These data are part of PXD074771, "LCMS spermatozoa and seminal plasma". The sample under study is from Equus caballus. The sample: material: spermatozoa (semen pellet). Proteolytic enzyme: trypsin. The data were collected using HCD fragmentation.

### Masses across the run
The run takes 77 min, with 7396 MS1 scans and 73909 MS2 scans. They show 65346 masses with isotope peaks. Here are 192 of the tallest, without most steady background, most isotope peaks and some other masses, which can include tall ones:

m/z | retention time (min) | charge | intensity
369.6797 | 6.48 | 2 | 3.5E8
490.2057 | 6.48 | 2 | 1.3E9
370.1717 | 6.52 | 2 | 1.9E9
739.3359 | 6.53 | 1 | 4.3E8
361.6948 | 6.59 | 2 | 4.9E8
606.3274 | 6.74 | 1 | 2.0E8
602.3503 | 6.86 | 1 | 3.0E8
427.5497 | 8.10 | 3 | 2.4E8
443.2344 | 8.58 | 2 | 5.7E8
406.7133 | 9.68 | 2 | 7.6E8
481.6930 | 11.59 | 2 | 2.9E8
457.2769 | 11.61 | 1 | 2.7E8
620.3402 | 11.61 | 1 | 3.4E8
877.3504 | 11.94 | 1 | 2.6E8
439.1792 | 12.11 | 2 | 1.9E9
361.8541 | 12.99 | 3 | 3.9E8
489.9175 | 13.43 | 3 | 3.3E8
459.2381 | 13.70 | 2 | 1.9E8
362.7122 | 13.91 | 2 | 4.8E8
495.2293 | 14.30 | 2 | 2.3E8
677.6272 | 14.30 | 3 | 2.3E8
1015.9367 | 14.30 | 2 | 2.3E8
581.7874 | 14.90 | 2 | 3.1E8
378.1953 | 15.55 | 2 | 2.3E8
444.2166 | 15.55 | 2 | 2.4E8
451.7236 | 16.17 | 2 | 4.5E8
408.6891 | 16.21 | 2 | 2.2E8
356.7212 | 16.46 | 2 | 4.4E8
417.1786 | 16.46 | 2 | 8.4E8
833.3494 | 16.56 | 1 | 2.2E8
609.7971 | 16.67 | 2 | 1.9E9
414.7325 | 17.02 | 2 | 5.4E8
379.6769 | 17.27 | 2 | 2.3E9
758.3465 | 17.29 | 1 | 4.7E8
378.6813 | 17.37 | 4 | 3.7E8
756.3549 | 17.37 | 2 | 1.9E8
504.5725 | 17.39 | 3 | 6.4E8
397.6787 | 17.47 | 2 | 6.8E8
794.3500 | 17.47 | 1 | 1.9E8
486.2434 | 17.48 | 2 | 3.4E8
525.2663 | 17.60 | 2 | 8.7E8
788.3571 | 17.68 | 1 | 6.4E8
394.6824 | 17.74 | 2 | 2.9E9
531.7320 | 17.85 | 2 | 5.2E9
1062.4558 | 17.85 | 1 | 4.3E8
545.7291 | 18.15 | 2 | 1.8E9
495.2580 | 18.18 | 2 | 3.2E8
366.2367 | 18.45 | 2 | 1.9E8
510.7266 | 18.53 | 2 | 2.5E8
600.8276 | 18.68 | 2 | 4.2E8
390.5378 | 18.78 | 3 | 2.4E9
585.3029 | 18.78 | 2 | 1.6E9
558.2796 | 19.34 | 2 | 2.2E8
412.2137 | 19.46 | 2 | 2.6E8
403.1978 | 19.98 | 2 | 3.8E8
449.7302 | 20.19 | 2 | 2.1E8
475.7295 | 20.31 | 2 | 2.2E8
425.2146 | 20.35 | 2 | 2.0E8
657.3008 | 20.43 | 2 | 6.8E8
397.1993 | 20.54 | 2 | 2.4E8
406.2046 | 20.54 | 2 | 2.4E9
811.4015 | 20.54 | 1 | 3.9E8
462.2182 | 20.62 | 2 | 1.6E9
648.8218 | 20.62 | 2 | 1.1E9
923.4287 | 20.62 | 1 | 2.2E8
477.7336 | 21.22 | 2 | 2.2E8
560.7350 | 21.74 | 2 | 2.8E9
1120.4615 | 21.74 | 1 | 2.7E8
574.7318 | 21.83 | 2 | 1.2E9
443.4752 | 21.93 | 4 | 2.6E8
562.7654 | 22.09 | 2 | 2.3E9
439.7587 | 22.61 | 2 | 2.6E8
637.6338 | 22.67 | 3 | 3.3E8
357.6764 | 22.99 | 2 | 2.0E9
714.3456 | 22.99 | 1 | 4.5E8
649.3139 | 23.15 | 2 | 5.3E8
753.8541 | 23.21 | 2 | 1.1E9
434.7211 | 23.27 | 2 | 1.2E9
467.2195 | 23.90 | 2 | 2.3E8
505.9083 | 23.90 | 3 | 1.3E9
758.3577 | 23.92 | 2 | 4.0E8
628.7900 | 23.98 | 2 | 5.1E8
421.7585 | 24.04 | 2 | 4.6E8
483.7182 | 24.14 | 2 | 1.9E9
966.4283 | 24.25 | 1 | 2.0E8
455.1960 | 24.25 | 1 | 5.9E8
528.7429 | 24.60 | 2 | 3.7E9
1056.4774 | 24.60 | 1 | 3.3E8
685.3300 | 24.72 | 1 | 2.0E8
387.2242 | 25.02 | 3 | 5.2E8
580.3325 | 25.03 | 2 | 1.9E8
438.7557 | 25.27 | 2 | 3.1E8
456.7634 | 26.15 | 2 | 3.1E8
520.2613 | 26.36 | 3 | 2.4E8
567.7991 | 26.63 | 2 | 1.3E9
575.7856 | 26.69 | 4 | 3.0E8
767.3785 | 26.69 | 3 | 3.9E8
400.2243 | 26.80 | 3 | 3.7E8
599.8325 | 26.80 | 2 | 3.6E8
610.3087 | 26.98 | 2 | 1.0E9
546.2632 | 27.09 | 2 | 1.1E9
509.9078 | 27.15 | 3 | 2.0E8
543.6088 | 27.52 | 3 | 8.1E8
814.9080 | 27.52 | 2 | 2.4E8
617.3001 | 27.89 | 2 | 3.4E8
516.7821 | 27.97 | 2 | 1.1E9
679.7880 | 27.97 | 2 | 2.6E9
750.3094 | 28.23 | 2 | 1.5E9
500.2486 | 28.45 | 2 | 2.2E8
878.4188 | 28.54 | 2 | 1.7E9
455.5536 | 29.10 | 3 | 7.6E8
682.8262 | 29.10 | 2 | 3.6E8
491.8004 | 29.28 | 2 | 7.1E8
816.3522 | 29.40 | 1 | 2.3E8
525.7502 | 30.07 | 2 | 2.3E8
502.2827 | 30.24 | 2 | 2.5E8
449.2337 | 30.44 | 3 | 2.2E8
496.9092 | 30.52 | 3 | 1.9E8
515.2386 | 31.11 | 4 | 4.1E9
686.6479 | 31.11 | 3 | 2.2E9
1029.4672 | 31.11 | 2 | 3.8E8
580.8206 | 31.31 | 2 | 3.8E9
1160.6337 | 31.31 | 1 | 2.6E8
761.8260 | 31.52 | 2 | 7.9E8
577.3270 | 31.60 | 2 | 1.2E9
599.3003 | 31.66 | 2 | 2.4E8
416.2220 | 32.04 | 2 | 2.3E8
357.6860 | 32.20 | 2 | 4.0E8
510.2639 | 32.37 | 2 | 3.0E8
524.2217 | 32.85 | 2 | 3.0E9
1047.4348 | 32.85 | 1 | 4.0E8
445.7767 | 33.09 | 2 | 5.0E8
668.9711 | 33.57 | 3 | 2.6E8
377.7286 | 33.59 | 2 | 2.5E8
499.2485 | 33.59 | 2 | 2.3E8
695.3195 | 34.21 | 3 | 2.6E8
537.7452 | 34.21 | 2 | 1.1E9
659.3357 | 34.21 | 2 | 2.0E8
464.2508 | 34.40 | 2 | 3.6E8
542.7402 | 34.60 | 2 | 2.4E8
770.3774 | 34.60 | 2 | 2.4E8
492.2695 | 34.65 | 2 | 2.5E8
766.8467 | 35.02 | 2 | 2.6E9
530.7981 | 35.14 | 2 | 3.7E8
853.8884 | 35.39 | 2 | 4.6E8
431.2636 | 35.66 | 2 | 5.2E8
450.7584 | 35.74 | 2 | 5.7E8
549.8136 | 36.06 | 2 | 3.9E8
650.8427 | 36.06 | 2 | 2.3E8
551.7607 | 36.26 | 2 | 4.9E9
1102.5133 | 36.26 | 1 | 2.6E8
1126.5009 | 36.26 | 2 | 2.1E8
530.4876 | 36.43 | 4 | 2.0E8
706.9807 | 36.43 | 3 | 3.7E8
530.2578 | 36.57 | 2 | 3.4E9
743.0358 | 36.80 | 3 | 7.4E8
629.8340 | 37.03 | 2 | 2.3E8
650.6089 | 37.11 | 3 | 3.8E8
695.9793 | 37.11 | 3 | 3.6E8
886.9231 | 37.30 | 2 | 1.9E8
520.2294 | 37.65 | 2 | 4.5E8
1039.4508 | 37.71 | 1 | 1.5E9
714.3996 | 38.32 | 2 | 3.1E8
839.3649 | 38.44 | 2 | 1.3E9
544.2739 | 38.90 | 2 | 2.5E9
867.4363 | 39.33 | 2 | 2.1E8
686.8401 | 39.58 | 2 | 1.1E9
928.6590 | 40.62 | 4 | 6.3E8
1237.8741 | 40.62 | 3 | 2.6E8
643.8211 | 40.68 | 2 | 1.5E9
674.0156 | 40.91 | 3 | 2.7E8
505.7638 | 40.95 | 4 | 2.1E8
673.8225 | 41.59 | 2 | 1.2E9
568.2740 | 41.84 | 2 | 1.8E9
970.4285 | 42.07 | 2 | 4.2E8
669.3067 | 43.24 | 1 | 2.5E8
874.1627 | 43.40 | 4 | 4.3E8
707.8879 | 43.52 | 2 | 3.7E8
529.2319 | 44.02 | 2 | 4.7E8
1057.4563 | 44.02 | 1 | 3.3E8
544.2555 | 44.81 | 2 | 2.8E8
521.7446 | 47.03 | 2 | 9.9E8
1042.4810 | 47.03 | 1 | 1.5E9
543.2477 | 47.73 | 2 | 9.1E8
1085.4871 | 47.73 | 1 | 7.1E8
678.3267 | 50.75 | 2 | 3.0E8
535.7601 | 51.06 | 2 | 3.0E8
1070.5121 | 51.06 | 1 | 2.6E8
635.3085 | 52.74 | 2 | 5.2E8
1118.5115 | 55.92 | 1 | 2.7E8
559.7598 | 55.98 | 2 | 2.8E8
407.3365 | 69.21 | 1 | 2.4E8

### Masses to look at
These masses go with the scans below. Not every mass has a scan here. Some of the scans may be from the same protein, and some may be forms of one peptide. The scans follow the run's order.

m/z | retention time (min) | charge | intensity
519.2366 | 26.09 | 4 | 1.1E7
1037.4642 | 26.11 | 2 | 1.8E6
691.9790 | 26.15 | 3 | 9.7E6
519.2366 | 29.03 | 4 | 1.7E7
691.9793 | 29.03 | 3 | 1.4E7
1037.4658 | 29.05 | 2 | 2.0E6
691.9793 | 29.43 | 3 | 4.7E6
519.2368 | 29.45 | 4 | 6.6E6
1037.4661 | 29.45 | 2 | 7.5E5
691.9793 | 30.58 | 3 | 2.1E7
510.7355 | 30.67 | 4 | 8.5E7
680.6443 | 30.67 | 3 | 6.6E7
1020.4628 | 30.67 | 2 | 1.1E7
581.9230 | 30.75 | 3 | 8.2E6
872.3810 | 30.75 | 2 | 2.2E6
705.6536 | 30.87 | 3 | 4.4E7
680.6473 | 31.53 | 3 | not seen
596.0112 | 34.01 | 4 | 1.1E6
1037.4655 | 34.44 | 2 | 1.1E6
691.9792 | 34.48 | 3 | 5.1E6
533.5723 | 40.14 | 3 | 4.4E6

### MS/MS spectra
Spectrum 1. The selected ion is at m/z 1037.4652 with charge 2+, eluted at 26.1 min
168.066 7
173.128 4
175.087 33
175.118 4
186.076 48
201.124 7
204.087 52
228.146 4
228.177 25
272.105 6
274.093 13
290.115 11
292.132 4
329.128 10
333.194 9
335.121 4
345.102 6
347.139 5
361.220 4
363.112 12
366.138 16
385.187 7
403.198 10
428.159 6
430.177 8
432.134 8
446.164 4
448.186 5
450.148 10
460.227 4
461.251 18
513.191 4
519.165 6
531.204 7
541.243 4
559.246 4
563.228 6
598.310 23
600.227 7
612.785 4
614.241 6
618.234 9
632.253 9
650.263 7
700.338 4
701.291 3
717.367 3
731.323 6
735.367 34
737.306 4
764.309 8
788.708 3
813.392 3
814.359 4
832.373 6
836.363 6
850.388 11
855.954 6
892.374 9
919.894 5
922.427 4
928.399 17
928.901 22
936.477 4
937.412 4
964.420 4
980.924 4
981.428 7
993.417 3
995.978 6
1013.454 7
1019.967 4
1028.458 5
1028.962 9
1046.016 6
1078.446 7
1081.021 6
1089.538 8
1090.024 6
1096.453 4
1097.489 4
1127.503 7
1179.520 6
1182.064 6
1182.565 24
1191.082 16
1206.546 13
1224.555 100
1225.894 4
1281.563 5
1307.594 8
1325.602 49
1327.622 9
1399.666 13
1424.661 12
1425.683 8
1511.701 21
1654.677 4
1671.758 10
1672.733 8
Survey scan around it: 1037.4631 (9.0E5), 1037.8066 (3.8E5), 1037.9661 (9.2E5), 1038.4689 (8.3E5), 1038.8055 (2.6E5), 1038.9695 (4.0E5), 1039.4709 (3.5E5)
Best candidate: ISW[Oxidation]C[Carbamidomethyl]SVTPNYDHHGAWK - 90%
Protein: Seminal plasma protein HSP-1 (P81121)
Identified fragments:
173.128,a2+
201.124,b2+
272.105,internal SW[Oxidation]-H2O
290.115,internal SW[Oxidation]
329.128,internal C[Carbamidomethyl]SV-H2O
333.194,y2+
347.139,internal C[Carbamidomethyl]SV
363.112,internal W[Oxidation]C[Carbamidomethyl]
385.187,b3-H2O+
403.198,b3+
432.134,internal SW[Oxidation]C[Carbamidomethyl]-H2O
448.186,internal C[Carbamidomethyl]SVT
450.148,internal SW[Oxidation]C[Carbamidomethyl]
461.251,y4+
563.228,b4+
598.310,y5+
612.785,y10++
632.253,b5-H2O+
650.263,b5+
731.323,b6-H2O+
735.367,y6+
764.309,internal PNYDHH
832.373,b7-H2O+
836.363,y14++
850.388,b7+
928.399,y15-H2O++
928.901,y15-NH3++
937.412,y15++
964.420,b16++
980.924,y16++
981.428,y16++ 13C
1013.454,y8+
1028.458,precursor-H2O++
1028.962,precursor-NH3++
1127.503,y9+
1206.546,b10-H2O+
1224.555,b10+
1307.594,y11-H2O+
1325.602,y11+
1424.661,y12+
1511.701,y13+
1671.758,y14+

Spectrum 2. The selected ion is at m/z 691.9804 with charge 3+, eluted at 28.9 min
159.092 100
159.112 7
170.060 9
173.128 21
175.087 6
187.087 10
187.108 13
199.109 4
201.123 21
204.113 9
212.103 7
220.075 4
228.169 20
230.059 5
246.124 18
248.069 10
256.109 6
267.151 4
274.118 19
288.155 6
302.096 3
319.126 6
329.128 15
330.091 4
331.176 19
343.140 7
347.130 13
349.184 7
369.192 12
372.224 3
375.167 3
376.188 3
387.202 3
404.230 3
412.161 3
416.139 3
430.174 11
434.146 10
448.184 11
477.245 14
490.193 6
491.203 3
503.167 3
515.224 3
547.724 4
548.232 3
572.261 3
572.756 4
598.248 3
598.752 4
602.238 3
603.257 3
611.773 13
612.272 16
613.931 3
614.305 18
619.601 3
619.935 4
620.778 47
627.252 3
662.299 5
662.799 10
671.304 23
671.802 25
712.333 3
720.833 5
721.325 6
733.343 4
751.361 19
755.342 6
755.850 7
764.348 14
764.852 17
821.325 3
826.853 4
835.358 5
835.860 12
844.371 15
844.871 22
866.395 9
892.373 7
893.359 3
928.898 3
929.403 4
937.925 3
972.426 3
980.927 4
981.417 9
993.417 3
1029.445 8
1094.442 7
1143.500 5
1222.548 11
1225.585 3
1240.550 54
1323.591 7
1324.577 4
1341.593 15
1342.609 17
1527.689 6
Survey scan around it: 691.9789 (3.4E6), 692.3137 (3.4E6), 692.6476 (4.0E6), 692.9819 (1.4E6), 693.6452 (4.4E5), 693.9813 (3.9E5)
Best candidate: ISWC[Carbamidomethyl]SVTPNYDHHGAW[Oxidation]K - 75%
Protein: Seminal plasma protein HSP-1 (P81121), if the peptide is right
Identified fragments:
159.092,immonium W
159.112,internal SV-CO
173.128,a2+
187.108,internal SV
199.109,internal TP
201.123,b2+
212.103,internal PN
220.075,internal C[Carbamidomethyl]S-CO
230.059,internal C[Carbamidomethyl]S-H2O
246.124,internal SW-CO
248.069,internal C[Carbamidomethyl]S
256.109,internal SW-H2O
274.118,internal SW
288.155,internal SVT
331.176,y2-H2O+
349.184,y2+
369.192,b3-H2O+
375.167,internal PNY
376.188,y6++
387.202,b3+
448.184,internal C[Carbamidomethyl]SVT
477.245,y4+
490.193,internal PNYD
515.224,y8++
572.261,y9++
611.773,y10-H2O++
612.272,y10-NH3++
614.305,y5+
620.778,y10++
627.252,internal PNYDH
662.299,y11-H2O++
662.799,y11-NH3++
671.304,y11++
671.802,y11++ 13C
712.333,y12-NH3++
720.833,y12++
733.343,b6+
751.361,y6+
755.342,y13-H2O++
755.850,y13-NH3++
764.348,y13++
764.852,y13++ 13C
835.358,y14-H2O++
835.860,y14-NH3++
844.371,y14++
844.871,y14++ 13C
866.395,y7+
928.898,y15-NH3++
929.403,y15-NH3++ 13C
972.426,y16-NH3++
980.927,y16++
1029.445,y8+
1143.500,y9+
1222.548,y10-H2O+
1240.550,y10+
1323.591,b11+
1324.577,y11-NH3+
1341.593,y11+
1527.689,y13+

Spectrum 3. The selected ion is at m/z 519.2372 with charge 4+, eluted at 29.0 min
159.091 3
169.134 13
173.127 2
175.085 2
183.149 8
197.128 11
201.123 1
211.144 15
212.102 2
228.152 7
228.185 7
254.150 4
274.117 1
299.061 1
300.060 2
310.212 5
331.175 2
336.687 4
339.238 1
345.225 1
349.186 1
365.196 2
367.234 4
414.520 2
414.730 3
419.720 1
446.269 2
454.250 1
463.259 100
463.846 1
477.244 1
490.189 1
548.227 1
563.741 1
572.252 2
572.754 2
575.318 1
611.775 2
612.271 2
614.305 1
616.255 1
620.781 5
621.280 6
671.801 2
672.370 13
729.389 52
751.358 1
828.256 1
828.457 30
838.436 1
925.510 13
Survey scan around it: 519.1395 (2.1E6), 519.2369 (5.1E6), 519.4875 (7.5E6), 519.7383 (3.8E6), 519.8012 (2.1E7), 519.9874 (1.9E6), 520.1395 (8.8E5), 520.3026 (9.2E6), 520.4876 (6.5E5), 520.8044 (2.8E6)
Best candidate: ISWC[Carbamidomethyl]SVTPNYDHHGAW[Oxidation]K - 40%
Protein: Seminal plasma protein HSP-1 (P81121), if the peptide is right
Identified fragments:
159.091,immonium W
173.127,a2+
201.123,b2+
331.175,y2-H2O+
349.186,y2+
477.244,y4+
563.741,y9-NH3++
572.252,y9++
572.754,y9++ 13C
611.775,y10-H2O++
612.271,y10-NH3++
614.305,y5+
616.255,b5-H2O+
620.781,y10++
621.280,y10++ 13C
751.358,y6+

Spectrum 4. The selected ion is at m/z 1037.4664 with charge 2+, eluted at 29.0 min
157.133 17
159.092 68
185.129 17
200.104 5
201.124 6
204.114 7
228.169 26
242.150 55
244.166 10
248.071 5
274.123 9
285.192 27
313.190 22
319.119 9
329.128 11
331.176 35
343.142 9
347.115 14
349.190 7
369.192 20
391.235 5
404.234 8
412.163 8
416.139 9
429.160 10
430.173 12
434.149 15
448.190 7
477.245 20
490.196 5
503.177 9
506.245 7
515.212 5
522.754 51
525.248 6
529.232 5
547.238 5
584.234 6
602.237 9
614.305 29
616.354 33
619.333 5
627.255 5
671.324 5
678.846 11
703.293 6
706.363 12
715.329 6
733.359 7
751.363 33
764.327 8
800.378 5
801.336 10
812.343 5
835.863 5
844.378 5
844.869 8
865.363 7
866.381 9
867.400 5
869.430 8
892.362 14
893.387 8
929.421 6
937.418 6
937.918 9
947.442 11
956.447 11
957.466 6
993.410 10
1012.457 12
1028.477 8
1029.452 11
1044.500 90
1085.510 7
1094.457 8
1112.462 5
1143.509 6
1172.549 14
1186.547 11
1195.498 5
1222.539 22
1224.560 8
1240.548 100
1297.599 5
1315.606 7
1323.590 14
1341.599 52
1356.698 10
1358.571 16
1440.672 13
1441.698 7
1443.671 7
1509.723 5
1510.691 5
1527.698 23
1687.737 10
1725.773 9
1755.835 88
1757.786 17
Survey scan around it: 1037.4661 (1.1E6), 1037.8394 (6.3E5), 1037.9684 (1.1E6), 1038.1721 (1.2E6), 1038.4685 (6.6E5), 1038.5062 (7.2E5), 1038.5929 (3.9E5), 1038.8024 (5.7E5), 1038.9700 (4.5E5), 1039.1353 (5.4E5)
Best candidate: ISWC[Carbamidomethyl]SVTPNYDHHGAW[Oxidation]K - 75%
Protein: Seminal plasma protein HSP-1 (P81121), if the peptide is right
Identified fragments:
159.092,immonium W
201.124,b2+
331.176,y2-H2O+
349.190,y2+
369.192,b3-H2O+
416.139,internal SWC[Carbamidomethyl]-H2O
434.149,internal SWC[Carbamidomethyl]
448.190,internal C[Carbamidomethyl]SVT
477.245,y4+
490.196,internal PNYD
529.232,b4-H2O+
547.238,b4+
614.305,y5+
627.255,internal PNYDH
715.329,b6-H2O+
751.363,y6+
835.863,y14-NH3++
844.378,y14++
866.381,y7+
937.418,y15++
937.918,y15++ 13C
1028.477,precursor-H2O++
1029.452,y8+
1143.509,y9+
1222.539,y10-H2O+
1240.548,y10+
1323.590,b11+
1341.599,y11+
1440.672,y12+
1510.691,y13-NH3+
1527.698,y13+
1687.737,y14+
1725.773,b15+

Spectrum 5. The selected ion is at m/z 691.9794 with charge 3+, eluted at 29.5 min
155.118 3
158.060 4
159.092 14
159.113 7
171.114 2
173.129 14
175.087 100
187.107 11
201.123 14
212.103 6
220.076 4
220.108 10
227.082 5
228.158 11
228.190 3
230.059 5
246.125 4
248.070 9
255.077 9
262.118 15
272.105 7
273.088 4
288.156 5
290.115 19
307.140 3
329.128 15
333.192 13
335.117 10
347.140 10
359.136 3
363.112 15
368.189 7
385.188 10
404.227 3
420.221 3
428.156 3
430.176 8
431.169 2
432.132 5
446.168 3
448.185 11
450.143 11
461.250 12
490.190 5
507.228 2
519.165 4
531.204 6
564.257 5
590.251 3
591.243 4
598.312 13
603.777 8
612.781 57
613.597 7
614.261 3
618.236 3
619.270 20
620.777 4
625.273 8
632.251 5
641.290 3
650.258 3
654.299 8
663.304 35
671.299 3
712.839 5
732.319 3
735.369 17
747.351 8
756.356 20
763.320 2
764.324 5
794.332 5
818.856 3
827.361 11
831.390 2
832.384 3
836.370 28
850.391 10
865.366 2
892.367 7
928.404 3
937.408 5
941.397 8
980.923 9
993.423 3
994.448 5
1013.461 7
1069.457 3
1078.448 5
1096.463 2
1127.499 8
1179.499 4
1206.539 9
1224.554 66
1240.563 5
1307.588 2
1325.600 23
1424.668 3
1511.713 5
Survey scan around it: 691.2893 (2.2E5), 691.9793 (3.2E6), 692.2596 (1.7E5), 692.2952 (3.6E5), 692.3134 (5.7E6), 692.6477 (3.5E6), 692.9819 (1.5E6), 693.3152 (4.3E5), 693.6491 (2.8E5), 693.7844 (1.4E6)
Same neutral mass as scan 1, at another charge, but 3 min later. The peaks in common include that scan's y9+, y10++, y11+, y12+, y13+, y14++, y15++ and y16++.
Best candidate: ISW[Oxidation]C[Carbamidomethyl]SVTPNYDHHGAWK - 90%
Protein: Seminal plasma protein HSP-1 (P81121)
Identified fragments:
159.092,immonium W
159.113,internal SV-CO
173.129,a2+
187.107,internal SV
201.123,b2+
212.103,internal PN
220.076,internal C[Carbamidomethyl]S-CO
230.059,internal C[Carbamidomethyl]S-H2O
248.070,internal C[Carbamidomethyl]S
262.118,internal SW[Oxidation]-CO
272.105,internal SW[Oxidation]-H2O
288.156,internal SVT
290.115,internal SW[Oxidation]
329.128,internal C[Carbamidomethyl]SV-H2O
333.192,y2+
335.117,internal W[Oxidation]C[Carbamidomethyl]-CO
347.140,internal C[Carbamidomethyl]SV
363.112,internal W[Oxidation]C[Carbamidomethyl]
368.189,y6++
385.188,b3-H2O+
404.227,y3+
432.132,internal SW[Oxidation]C[Carbamidomethyl]-H2O
448.185,internal C[Carbamidomethyl]SVT
450.143,internal SW[Oxidation]C[Carbamidomethyl]
461.250,y4+
490.190,internal PNYD
507.228,y8++
564.257,y9++
598.312,y5+
603.777,y10-H2O++
612.781,y10++
625.273,y15+++
632.251,b5-H2O+
650.258,b5+
654.299,y11-H2O++
663.304,y11++
712.839,y12++
735.369,y6+
747.351,y13-H2O++
756.356,y13++
827.361,y14-H2O++
832.384,y7-H2O+
836.370,y14++
928.404,y15-H2O++
937.408,y15++
980.923,y16++
1013.461,y8+
1127.499,y9+
1307.588,y11-H2O+
1325.600,y11+
1424.668,y12+
1511.713,y13+

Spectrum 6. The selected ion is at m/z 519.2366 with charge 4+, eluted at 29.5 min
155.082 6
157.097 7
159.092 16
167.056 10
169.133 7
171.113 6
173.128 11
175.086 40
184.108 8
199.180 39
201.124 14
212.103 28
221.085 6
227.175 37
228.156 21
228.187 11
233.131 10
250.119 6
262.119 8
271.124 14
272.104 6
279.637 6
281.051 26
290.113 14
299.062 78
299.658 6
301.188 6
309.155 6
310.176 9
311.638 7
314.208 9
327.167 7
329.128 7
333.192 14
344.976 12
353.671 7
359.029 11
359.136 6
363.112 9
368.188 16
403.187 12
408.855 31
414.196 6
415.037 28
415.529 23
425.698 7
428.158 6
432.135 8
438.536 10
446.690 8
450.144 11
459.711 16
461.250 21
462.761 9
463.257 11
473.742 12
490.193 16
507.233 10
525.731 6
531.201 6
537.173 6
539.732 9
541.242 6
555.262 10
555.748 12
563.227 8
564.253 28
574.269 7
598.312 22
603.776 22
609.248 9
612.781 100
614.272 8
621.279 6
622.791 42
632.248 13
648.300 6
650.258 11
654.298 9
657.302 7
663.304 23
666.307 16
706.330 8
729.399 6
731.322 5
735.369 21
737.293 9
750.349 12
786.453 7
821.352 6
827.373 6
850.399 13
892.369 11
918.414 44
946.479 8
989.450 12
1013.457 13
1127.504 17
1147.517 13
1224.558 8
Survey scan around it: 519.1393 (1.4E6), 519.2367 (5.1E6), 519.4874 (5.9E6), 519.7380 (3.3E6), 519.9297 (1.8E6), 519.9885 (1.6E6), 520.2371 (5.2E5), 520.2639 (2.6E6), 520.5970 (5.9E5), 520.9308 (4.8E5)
The same neutral mass as scan 5, in a different charge state and at about the same time. Shared peaks include scan 5's y6+, y6++, y8+, y8++, y9+, y9++, y10++ and y11++.
Best candidate: ISW[Oxidation]C[Carbamidomethyl]SVTPNYDHHGAWK - 90%
Protein: Seminal plasma protein HSP-1 (P81121)
Identified fragments:
159.092,immonium W
173.128,a2+
201.124,b2+
299.658,y5++
333.192,y2+
368.188,y6++
403.187,internal HHGA
408.855,y10+++
425.698,y7++
432.135,internal SW[Oxidation]C[Carbamidomethyl]-H2O
450.144,internal SW[Oxidation]C[Carbamidomethyl]
461.250,y4+
490.193,internal PNYD
507.233,y8++
537.173,internal SW[Oxidation]C[Carbamidomethyl]S
563.227,b4+
564.253,y9++
598.312,y5+
603.776,y10-H2O++
612.781,y10++
632.248,b5-H2O+
650.258,b5+
654.298,y11-H2O++
663.304,y11++
731.322,b6-H2O+
735.369,y6+
827.373,y14-H2O++
850.399,y7+
1013.457,y8+
1127.504,y9+

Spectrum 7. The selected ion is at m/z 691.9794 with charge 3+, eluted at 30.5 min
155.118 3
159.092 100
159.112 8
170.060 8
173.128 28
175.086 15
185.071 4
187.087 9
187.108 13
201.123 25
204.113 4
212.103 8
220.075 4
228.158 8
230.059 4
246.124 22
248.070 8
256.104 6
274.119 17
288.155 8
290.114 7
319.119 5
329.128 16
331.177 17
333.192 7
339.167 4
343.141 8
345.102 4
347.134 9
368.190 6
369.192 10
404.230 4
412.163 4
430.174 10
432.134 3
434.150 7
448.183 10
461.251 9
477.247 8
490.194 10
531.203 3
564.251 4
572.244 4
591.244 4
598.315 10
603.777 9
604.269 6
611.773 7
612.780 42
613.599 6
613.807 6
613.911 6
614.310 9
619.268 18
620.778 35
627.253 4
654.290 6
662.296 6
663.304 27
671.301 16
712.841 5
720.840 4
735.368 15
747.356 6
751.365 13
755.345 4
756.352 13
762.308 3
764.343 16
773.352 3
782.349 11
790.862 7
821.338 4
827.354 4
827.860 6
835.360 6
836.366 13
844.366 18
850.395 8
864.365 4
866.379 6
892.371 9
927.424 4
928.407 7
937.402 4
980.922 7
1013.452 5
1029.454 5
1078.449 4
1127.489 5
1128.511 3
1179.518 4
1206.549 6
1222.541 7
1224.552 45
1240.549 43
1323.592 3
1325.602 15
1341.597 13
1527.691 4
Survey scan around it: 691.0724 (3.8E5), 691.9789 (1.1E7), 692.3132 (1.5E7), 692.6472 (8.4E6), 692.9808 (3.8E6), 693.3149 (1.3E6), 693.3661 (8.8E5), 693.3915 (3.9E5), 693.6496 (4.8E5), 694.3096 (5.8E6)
Same precursor as scan 5. A modification may sit on another residue here, which would move the fragments between the two sites. Recurring here: scan 5's y5+, y6+, y6++, y8+, y9+, y9++, y15++ and y16++.
Best candidate: ISWC[Carbamidomethyl]SVTP[Oxidation]NYDHHGAWK - 75% or ISW[Oxidation]C[Carbamidomethyl]SVTPNYDHHGAWK - 5%
Protein: Seminal plasma protein HSP-1 (P81121), if the peptide is right
Identified fragments for the first candidate:
159.092,immonium W
159.112,internal SV-CO
173.128,a2+
187.108,internal SV
201.123,b2+
220.075,internal C[Carbamidomethyl]S-CO
230.059,internal C[Carbamidomethyl]S-H2O
246.124,internal SW-CO
248.070,internal C[Carbamidomethyl]S
274.119,internal SW
288.155,internal SVT
333.192,y2+
368.190,y6++
369.192,b3-H2O+
404.230,y3+
434.150,internal SWC[Carbamidomethyl]
448.183,internal C[Carbamidomethyl]SVT
461.251,y4+
564.251,y9++
598.315,y5+
611.773,y10-H2O++
620.778,y10++
662.296,y11-H2O++
671.301,y11++
720.840,y12++
735.368,y6+
755.345,y13-H2O++
764.343,y13++
835.360,y14-H2O++
844.366,y14++
850.395,y7+
928.407,y15-H2O++
937.402,y15++
980.922,y16++
1013.452,y8+
1127.489,y9+
1222.541,y10-H2O+
1240.549,y10+
1323.592,y11-H2O+
1341.597,y11+
1527.691,y13+

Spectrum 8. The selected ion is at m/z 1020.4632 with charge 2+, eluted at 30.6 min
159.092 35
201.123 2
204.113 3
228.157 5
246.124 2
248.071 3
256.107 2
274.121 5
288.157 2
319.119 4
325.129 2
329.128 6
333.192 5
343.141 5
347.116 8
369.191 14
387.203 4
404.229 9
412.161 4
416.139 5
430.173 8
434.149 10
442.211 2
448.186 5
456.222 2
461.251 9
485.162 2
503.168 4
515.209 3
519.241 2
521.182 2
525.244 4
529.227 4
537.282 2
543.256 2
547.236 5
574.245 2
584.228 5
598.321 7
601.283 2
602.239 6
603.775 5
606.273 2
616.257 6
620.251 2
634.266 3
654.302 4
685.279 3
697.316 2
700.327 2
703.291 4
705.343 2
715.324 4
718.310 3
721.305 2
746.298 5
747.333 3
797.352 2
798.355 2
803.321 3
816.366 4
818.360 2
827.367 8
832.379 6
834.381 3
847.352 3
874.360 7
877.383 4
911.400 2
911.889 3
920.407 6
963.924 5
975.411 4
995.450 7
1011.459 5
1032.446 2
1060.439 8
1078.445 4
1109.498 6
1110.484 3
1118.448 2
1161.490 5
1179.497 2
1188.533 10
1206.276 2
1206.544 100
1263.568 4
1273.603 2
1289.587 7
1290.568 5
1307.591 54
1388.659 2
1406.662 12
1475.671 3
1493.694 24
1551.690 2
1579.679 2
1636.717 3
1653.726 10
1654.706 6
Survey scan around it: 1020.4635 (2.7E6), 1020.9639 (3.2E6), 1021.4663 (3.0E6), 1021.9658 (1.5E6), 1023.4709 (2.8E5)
Compared with scan 1, this peptide measures about 34.00 Da lighter. The peaks in common include scan 1's b2+, y2+ and y4+. Shifted by that mass, divided by the ion's charge: scan 1's y15++ to 920.407, y16++ to 963.924.
Best candidate: ISWC[Carbamidomethyl]SVTPNYD[Dehydrated]HHGAWK - 85%
Protein: Seminal plasma protein HSP-1 (P81121)
Identified fragments:
159.092,immonium W
201.123,b2+
246.124,internal SW-CO
248.071,internal C[Carbamidomethyl]S
256.107,internal SW-H2O
274.121,internal SW
288.157,internal SVT
333.192,y2+
347.116,internal WC[Carbamidomethyl]
369.191,b3-H2O+
387.203,b3+
404.229,y3+
416.139,internal SWC[Carbamidomethyl]-H2O
434.149,internal SWC[Carbamidomethyl]
448.186,internal C[Carbamidomethyl]SVT
461.251,y4+
519.241,a4+
521.182,internal SWC[Carbamidomethyl]S
529.227,b4-H2O+
547.236,b4+
603.775,y10++
606.273,a5+
616.257,b5-H2O+
634.266,b5+
654.302,y11++
715.324,b6-H2O+
746.298,internal PNYD[Dehydrated]HH
816.366,b7-H2O+
818.360,y14-H2O++
827.367,y14++
832.379,y7+
834.381,b7+
911.400,y15-H2O++
911.889,y15-NH3++
920.407,y15++
963.924,y16++
995.450,y8+
1011.459,precursor-H2O++
1109.498,y9+
1188.533,y10-H2O+
1206.544,y10+
1289.587,y11-H2O+
1290.568,y11-NH3+
1307.591,y11+
1388.659,y12-H2O+
1406.662,y12+
1475.671,y13-H2O+
1493.694,y13+
1551.690,a13+
1579.679,b13+
1636.717,b14+
1653.726,y14+

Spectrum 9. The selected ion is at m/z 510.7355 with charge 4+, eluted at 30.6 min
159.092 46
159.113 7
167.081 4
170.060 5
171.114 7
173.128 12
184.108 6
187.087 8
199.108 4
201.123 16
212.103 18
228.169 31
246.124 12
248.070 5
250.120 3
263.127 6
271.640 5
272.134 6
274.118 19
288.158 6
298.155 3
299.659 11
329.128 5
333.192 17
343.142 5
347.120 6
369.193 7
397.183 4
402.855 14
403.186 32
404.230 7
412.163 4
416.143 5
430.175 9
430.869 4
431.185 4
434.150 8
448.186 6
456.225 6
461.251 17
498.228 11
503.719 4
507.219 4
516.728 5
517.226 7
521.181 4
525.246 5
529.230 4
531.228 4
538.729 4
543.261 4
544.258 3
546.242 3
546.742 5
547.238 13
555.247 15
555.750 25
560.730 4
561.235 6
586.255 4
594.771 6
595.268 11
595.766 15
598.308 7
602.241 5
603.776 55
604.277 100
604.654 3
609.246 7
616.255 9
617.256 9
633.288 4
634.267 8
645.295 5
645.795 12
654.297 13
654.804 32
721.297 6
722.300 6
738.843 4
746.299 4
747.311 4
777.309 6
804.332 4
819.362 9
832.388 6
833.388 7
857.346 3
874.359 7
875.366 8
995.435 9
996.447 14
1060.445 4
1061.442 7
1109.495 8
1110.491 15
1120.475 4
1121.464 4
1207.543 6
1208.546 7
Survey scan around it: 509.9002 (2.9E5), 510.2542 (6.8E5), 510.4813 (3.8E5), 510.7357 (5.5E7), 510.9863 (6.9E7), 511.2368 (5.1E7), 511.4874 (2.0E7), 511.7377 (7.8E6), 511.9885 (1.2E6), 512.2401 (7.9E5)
Same neutral mass as scan 8, in a different charge state and at about the same time. Shared peaks include that scan's y2+, y3+, y4+, y7+, y8+, y9+, y10++ and y11++.
Best candidate: ISWC[Carbamidomethyl]SVTPNYD[Dehydrated]HHGAWK - 85%
Protein: Seminal plasma protein HSP-1 (P81121)
Identified fragments:
159.092,immonium W
173.128,a2+
201.123,b2+
288.158,internal SVT
299.659,y5++
333.192,y2+
369.193,b3-H2O+
402.855,y10+++
403.186,internal HHGA
404.230,y3+
434.150,internal SWC[Carbamidomethyl]
448.186,internal C[Carbamidomethyl]SVT
461.251,y4+
498.228,y8++
521.181,internal SWC[Carbamidomethyl]S
529.230,b4-H2O+
546.242,b14+++
546.742,y9-NH3++
547.238,b4+
555.247,y9++
594.771,y10-H2O++
595.268,y10-NH3++
595.766,y10-NH3++ 13C
598.308,y5+
603.776,y10++
609.246,internal PNYD[Dehydrated]H
616.255,b5-H2O+
634.267,b5+
645.295,y11-H2O++
645.795,y11-NH3++
654.297,y11++
738.843,y13-NH3++
746.299,internal PNYD[Dehydrated]HH
832.388,y7+
995.435,y8+
1109.495,y9+
1208.546,b10+

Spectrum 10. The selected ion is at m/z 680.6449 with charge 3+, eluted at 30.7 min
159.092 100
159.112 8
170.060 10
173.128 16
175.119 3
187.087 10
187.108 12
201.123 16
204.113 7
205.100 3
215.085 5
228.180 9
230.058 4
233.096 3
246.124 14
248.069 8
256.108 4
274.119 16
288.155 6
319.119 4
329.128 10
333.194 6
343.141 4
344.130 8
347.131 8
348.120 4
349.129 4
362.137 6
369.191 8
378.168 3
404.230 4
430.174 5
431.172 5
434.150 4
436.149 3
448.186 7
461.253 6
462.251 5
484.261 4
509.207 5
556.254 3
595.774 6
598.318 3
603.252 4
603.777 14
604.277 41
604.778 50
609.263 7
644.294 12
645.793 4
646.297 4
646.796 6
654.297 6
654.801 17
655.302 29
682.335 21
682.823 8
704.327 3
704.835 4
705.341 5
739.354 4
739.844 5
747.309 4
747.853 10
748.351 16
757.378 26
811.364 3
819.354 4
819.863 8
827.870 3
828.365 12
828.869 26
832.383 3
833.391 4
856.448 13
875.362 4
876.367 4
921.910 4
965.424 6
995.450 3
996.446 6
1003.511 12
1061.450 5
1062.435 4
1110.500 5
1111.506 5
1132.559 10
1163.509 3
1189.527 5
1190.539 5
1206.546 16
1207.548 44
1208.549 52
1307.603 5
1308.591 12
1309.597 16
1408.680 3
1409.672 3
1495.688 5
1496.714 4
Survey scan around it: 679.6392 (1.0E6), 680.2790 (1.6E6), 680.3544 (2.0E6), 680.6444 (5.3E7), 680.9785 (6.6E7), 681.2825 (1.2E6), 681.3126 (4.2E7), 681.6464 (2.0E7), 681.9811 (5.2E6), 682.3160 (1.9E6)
Same neutral mass as scan 9, in a different charge state and at about the same time. Recurring here: that scan's y2+, y3+, y4+, y5+, y7+, y8+, y10++ and y11++.
Best candidate: ISWC[Carbamidomethyl]SVTPNYD[Dehydrated]HHGAWK - 85%
Protein: Seminal plasma protein HSP-1 (P81121)
Identified fragments:
159.092,immonium W
173.128,a2+
201.123,b2+
288.155,internal SVT
333.194,y2+
369.191,b3-H2O+
404.230,y3+
434.150,internal SWC[Carbamidomethyl]
448.186,internal C[Carbamidomethyl]SVT
461.253,y4+
598.318,y5+
603.777,y10++
645.793,y11-NH3++
646.297,y11-NH3++ 13C
646.796,y11-NH3++ 13C2
654.297,y11++
832.383,y7+
995.450,y8+
1189.527,y10-NH3+
1190.539,b10-H2O+
1206.546,y10+
1208.549,b10+
1307.603,y11+

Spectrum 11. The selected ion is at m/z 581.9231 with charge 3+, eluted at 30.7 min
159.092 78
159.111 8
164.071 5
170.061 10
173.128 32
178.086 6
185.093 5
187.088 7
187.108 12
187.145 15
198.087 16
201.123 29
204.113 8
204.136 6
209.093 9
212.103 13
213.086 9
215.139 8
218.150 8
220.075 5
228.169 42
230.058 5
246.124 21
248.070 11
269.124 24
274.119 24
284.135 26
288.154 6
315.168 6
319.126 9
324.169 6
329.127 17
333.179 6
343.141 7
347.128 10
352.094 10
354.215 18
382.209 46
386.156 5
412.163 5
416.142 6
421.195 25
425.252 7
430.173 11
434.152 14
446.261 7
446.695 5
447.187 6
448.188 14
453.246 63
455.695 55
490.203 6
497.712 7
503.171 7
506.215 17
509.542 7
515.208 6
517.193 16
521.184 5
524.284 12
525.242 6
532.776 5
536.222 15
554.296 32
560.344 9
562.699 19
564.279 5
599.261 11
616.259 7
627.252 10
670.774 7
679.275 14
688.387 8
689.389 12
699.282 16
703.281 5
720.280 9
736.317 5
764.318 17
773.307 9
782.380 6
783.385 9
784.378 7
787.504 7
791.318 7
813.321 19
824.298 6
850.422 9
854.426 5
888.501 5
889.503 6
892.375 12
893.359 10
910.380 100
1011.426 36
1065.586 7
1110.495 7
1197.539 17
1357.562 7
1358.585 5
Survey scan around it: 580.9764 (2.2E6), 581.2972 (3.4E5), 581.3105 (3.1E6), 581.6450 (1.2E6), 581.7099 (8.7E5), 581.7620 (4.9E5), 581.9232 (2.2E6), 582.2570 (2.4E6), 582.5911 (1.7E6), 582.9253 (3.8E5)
Compared with scan 8, this peptide measures about 296.16 Da lighter. Shared peaks include scan 8's b2+. Shifted by that mass, divided by the ion's charge: that scan's y7+ to 536.222 (y5+ here), y8+ to 699.282 (y6+ here), y9+ to 813.321 (y7+ here), y10+ to 910.380 (y8+ here), y10++ to 455.695 (y8++ here).
Best candidate: ISWC[Carbamidomethyl]SVTPNYDHHGA - 99%
Protein: Seminal plasma protein HSP-1 (P81121)
Identified fragments:
159.092,immonium W
173.128,a2+
201.123,b2+
284.135,y3+
288.154,internal SVT
421.195,y4+
434.152,internal SWC[Carbamidomethyl]
446.695,y8-H2O++
447.187,y8-NH3++
448.188,internal C[Carbamidomethyl]SVT
455.695,y8++
497.712,y9-NH3++
506.215,y9++
521.184,internal SWC[Carbamidomethyl]S
536.222,y5+
599.261,y11++
616.259,b5-H2O+
627.252,internal PNYDH
670.774,y12-NH3++
679.275,y12++
699.282,y6+
813.321,y7+
892.375,y8-H2O+
893.359,y8-NH3+
910.380,y8+
1011.426,y9+
1110.495,y10+
1197.539,y11+
1357.562,y12+

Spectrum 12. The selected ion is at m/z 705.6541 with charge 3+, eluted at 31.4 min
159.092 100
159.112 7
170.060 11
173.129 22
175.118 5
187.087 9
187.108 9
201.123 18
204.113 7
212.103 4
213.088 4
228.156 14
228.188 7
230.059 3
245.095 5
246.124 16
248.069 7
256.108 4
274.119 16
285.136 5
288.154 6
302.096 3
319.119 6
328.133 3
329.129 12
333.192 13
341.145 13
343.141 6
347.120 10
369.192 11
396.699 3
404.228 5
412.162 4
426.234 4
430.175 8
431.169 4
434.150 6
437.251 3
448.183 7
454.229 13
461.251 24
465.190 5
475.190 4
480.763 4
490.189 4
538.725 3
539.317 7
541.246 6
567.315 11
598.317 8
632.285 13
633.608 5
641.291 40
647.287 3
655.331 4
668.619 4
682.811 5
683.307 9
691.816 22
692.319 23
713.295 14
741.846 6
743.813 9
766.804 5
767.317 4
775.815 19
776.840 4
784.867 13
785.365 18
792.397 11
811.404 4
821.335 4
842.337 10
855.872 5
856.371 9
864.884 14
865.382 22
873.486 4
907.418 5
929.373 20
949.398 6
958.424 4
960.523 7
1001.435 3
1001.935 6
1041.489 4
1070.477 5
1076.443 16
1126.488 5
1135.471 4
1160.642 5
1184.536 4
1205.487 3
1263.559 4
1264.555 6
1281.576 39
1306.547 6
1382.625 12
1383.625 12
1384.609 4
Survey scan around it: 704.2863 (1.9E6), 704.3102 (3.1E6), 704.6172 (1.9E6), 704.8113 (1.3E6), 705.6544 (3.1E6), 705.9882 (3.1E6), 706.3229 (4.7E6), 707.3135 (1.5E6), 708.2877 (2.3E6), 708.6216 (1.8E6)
Against scan 6, this peptide measures about 41.02 Da heavier. Shared peaks include scan 6's b2+, y2+ and y4+.
Best candidate: ISWC[Carbamidomethyl]SVTPNYDHH[Carbamidomethyl]GAWK - 55% or ISWC[Carbamidomethyl]SVTPNYDH[Carbamidomethyl]HGAWK - 20%
Protein: Seminal plasma protein HSP-1 (P81121), if the peptide is right
Identified fragments for the first candidate:
159.092,immonium W
159.112,internal SV-CO
173.129,a2+
187.108,internal SV
201.123,b2+
212.103,internal PN
230.059,internal C[Carbamidomethyl]S-H2O
246.124,internal SW-CO
248.069,internal C[Carbamidomethyl]S
256.108,internal SW-H2O
274.119,internal SW
288.154,internal SVT
333.192,y2+
347.120,internal WC[Carbamidomethyl]
369.192,b3-H2O+
396.699,y6++
404.228,y3+
434.150,internal SWC[Carbamidomethyl]
448.183,internal C[Carbamidomethyl]SVT
461.251,y4+
632.285,y10-H2O++
641.291,y10++
655.331,y5+
682.811,y11-H2O++
683.307,y11-NH3++
691.816,y11++
692.319,y11++ 13C
784.867,y13++
785.365,y13++ 13C
792.397,y6+
821.335,internal PNYDHH[Carbamidomethyl]
855.872,y14-H2O++
856.371,b14++
864.884,y14++
865.382,y14++ 13C
907.418,y7+
1001.435,y16++
1001.935,y16++ 13C
1070.477,y8+
1263.559,y10-H2O+
1264.555,y10-NH3+
1281.576,y10+
1306.547,b11-NH3+
1382.625,y11+
1383.625,y11+ 13C

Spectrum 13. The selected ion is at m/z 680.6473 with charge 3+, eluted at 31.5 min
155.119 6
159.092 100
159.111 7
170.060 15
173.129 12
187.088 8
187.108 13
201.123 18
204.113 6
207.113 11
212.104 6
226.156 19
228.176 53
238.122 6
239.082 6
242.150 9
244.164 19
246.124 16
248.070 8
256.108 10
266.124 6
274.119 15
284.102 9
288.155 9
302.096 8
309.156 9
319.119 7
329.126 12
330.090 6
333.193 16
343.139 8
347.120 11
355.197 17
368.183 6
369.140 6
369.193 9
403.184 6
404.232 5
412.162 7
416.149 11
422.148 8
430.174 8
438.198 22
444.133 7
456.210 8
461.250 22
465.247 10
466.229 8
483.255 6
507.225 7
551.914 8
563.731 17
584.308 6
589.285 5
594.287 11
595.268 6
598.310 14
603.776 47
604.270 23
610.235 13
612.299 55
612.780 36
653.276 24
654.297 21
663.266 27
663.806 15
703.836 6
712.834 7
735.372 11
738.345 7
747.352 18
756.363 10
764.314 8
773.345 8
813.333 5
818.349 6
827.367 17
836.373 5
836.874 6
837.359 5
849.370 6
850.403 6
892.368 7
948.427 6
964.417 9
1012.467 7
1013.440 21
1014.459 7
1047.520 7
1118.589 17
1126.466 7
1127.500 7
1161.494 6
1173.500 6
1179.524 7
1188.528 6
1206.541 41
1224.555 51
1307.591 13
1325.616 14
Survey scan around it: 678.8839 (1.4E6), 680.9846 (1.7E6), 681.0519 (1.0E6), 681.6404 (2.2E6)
Best candidate: no peptide assigned

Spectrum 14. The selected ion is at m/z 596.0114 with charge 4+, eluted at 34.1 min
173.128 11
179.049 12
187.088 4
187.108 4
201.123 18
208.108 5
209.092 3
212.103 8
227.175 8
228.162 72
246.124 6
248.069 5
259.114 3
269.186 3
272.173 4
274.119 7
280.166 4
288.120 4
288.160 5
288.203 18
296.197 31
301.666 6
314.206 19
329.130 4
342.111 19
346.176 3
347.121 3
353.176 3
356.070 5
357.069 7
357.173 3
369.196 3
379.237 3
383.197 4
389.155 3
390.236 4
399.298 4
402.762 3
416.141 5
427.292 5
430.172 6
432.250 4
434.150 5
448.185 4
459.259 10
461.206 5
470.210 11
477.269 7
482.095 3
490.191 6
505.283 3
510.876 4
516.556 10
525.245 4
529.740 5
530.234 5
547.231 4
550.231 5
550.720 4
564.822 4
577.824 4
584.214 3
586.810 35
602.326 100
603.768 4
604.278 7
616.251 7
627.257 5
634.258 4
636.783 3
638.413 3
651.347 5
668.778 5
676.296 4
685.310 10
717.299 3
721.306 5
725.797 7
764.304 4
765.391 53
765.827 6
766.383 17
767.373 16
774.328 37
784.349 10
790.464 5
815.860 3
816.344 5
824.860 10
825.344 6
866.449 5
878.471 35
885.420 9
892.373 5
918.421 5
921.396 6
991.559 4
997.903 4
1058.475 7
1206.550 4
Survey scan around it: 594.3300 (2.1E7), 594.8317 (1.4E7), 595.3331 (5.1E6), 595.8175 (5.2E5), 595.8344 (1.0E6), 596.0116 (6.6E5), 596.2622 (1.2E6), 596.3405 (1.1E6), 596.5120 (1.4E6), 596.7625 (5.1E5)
Relative to scan 11, the neutral mass is about 637.27 Da heavier. The peaks in common include scan 11's b2+. Moved by the same mass, divided by the ion's charge: that scan's y3+ to 921.396 (y7+ here), y4+ to 1058.475 (y8+ here), y8++ to 774.328 (y12++ here), y9++ to 824.860 (y13++ here), y12++ to 997.903 (y16++ here).
Best candidate: ISWC[Carbamidomethyl]SVTPNYDHHGAWKYC[Carbamidomethyl] - 99%
Protein: Seminal plasma protein HSP-1 (P81121)
Identified fragments:
173.128,a2+
179.049,y1+
201.123,b2+
342.111,y2+
369.196,b3-H2O+
416.141,internal SWC[Carbamidomethyl]-H2O
434.150,internal SWC[Carbamidomethyl]
448.185,internal C[Carbamidomethyl]SVT
461.206,y7++
470.210,y3+
490.191,internal PNYD
516.556,y12+++
529.740,y8++
547.231,b4+
550.231,y13+++
616.251,b5-H2O+
634.258,b5+
668.778,y10++
717.299,y11-NH3++
725.797,y11++
765.827,y12-NH3++
774.328,y12++
784.349,y6+
815.860,y13-H2O++
816.344,y13-NH3++
824.860,y13++
921.396,y7+
997.903,y16++
1058.475,y8+
Likely interfering peptide: LSILYPATTGR, charge 2, m/z 596.34; its peaks: b3+ 314.206, b4+ 427.292, y6+ 602.326, y7+ 765.391, y8+ 878.471, y9+ 991.559

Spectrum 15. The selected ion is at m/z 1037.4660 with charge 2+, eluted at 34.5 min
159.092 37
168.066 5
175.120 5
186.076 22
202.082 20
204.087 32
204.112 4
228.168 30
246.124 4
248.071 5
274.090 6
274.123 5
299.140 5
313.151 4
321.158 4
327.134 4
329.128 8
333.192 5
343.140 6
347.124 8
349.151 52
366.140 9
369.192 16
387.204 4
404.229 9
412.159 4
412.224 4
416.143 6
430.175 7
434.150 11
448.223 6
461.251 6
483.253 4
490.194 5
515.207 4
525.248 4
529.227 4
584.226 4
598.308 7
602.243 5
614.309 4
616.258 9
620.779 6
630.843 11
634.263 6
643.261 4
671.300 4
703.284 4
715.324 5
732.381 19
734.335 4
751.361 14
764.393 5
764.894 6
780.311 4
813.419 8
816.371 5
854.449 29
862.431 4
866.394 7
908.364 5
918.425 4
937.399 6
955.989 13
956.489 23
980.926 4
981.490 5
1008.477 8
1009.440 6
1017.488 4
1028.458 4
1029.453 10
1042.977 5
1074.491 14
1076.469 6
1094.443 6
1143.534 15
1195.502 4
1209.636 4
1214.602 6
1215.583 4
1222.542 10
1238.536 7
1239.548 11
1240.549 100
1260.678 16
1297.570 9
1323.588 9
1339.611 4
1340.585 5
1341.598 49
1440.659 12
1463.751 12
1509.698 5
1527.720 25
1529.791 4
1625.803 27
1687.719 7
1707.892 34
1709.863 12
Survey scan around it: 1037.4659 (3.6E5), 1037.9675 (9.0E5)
Same neutral mass as scan 6, at another charge, but 5 min later. A modification may sit on another residue here, which would move the fragments between the two sites. The peaks in common include scan 6's y2+, y4+ and y5+.
Best candidate: ISWC[Carbamidomethyl]SVTPNYDH[Oxidation]HGAWK - 65% or ISWC[Carbamidomethyl]SVTPNYDHH[Oxidation]GAWK - 10%
Protein: Seminal plasma protein HSP-1 (P81121), if the peptide is right
Identified fragments for the first candidate:
159.092,immonium W
313.151,internal TPN
333.192,y2+
369.192,b3-H2O+
387.204,b3+
404.229,y3+
434.150,internal SWC[Carbamidomethyl]
461.251,y4+
490.194,internal PNYD
529.227,b4-H2O+
598.308,y5+
616.258,b5-H2O+
620.779,y10++
634.263,b5+
671.300,y11++
715.324,b6-H2O+
734.335,y6-NH3+
751.361,y6+
780.311,internal PNYDH[Oxidation]H
816.371,b7-H2O+
866.394,y7+
937.399,y15++
980.926,y16++
1028.458,precursor-H2O++
1029.453,y8+
1222.542,y10-H2O+
1240.549,y10+
1323.588,b11+
1341.598,y11+
1440.659,y12+
1509.698,y13-H2O+
1527.720,y13+
1687.719,y14+

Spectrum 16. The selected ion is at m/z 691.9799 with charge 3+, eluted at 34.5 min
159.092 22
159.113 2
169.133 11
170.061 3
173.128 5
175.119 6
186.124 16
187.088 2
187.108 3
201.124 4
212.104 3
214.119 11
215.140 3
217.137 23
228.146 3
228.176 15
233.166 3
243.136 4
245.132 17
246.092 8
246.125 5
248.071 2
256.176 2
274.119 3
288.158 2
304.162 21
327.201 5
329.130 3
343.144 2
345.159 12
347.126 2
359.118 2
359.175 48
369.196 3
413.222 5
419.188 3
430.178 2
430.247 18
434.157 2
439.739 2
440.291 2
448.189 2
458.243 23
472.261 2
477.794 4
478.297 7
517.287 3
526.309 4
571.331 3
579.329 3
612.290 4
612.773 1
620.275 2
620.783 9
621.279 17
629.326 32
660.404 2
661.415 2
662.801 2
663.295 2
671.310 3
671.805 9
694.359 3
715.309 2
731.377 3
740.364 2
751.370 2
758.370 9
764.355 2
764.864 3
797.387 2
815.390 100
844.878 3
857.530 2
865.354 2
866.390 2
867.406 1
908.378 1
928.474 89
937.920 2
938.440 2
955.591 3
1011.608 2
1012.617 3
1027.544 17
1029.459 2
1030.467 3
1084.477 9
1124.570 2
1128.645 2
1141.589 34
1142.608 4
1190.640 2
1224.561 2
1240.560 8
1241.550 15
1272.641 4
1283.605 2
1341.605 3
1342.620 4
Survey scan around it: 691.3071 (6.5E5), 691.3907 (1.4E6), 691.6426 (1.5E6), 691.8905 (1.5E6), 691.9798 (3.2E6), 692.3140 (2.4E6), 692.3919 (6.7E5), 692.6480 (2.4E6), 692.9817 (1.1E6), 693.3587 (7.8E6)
Best candidate: ISWC[Carbamidomethyl]SVTPNYDHHGAW[Oxidation]K - 15% or ISWC[Carbamidomethyl]SVTPNYDH[Oxidation]HGAWK - 10% or ISWC[Carbamidomethyl]SVTPNYDHH[Oxidation]GAWK - 10%
Protein: Seminal plasma protein HSP-1 (P81121), if the peptide is right
Identified fragments for the first candidate:
159.092,immonium W
173.128,a2+
201.124,b2+
369.196,b3-H2O+
620.783,y10++
662.801,y11-NH3++
671.310,y11++
751.370,y6+
764.355,y13++
866.390,y7+
1029.459,y8+
1030.467,y8+ 13C
1240.560,y10+
1341.605,y11+
1342.620,y11+ 13C

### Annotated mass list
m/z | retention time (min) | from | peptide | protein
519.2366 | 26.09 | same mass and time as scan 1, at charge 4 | ISW[Oxidation]C[Carbamidomethyl]SVTPNYDHHGAWK | Seminal plasma protein HSP-1 (P81121)
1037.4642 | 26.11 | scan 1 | ISW[Oxidation]C[Carbamidomethyl]SVTPNYDHHGAWK | Seminal plasma protein HSP-1 (P81121)
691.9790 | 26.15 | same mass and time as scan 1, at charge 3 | ISW[Oxidation]C[Carbamidomethyl]SVTPNYDHHGAWK | Seminal plasma protein HSP-1 (P81121)
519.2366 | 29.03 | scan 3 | ISWC[Carbamidomethyl]SVTPNYDHHGAW[Oxidation]K (only a guess) | Seminal plasma protein HSP-1 (P81121), if the peptide is right
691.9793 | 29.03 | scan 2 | ISWC[Carbamidomethyl]SVTPNYDHHGAW[Oxidation]K (uncertain) | Seminal plasma protein HSP-1 (P81121), if the peptide is right
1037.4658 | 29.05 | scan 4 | ISWC[Carbamidomethyl]SVTPNYDHHGAW[Oxidation]K (uncertain) | Seminal plasma protein HSP-1 (P81121), if the peptide is right
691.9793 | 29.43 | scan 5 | ISW[Oxidation]C[Carbamidomethyl]SVTPNYDHHGAWK | Seminal plasma protein HSP-1 (P81121)
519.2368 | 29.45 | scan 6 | ISW[Oxidation]C[Carbamidomethyl]SVTPNYDHHGAWK | Seminal plasma protein HSP-1 (P81121)
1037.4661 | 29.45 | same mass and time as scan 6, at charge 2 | ISW[Oxidation]C[Carbamidomethyl]SVTPNYDHHGAWK | Seminal plasma protein HSP-1 (P81121)
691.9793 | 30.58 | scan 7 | ISWC[Carbamidomethyl]SVTP[Oxidation]NYDHHGAWK (uncertain) | Seminal plasma protein HSP-1 (P81121), if the peptide is right
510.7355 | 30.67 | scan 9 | ISWC[Carbamidomethyl]SVTPNYD[Dehydrated]HHGAWK | Seminal plasma protein HSP-1 (P81121)
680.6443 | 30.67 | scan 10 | ISWC[Carbamidomethyl]SVTPNYD[Dehydrated]HHGAWK | Seminal plasma protein HSP-1 (P81121)
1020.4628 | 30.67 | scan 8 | ISWC[Carbamidomethyl]SVTPNYD[Dehydrated]HHGAWK | Seminal plasma protein HSP-1 (P81121)
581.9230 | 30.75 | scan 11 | ISWC[Carbamidomethyl]SVTPNYDHHGA | Seminal plasma protein HSP-1 (P81121)
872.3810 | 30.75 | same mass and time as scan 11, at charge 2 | ISWC[Carbamidomethyl]SVTPNYDHHGA | Seminal plasma protein HSP-1 (P81121)
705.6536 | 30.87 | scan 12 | ISWC[Carbamidomethyl]SVTPNYDHH[Carbamidomethyl]GAWK (uncertain) | Seminal plasma protein HSP-1 (P81121), if the peptide is right
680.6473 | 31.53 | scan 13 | unlabelled | -
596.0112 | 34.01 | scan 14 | ISWC[Carbamidomethyl]SVTPNYDHHGAWKYC[Carbamidomethyl] | Seminal plasma protein HSP-1 (P81121)
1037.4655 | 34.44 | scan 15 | ISWC[Carbamidomethyl]SVTPNYDH[Oxidation]HGAWK (uncertain) | Seminal plasma protein HSP-1 (P81121), if the peptide is right
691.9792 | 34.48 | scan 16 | ISWC[Carbamidomethyl]SVTPNYDHHGAW[Oxidation]K (only a guess) | Seminal plasma protein HSP-1 (P81121), if the peptide is right
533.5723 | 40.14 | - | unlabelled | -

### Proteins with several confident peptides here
- Scans 1, 5, 6, 8, 9, 10, 11 and 14: 3 peptides of Seminal plasma protein HSP-1 (P81121). These scans cover residues 102-120 of its 120 residues. Scans 2, 3, 4, 7, 12, 15 and 16 may belong here too.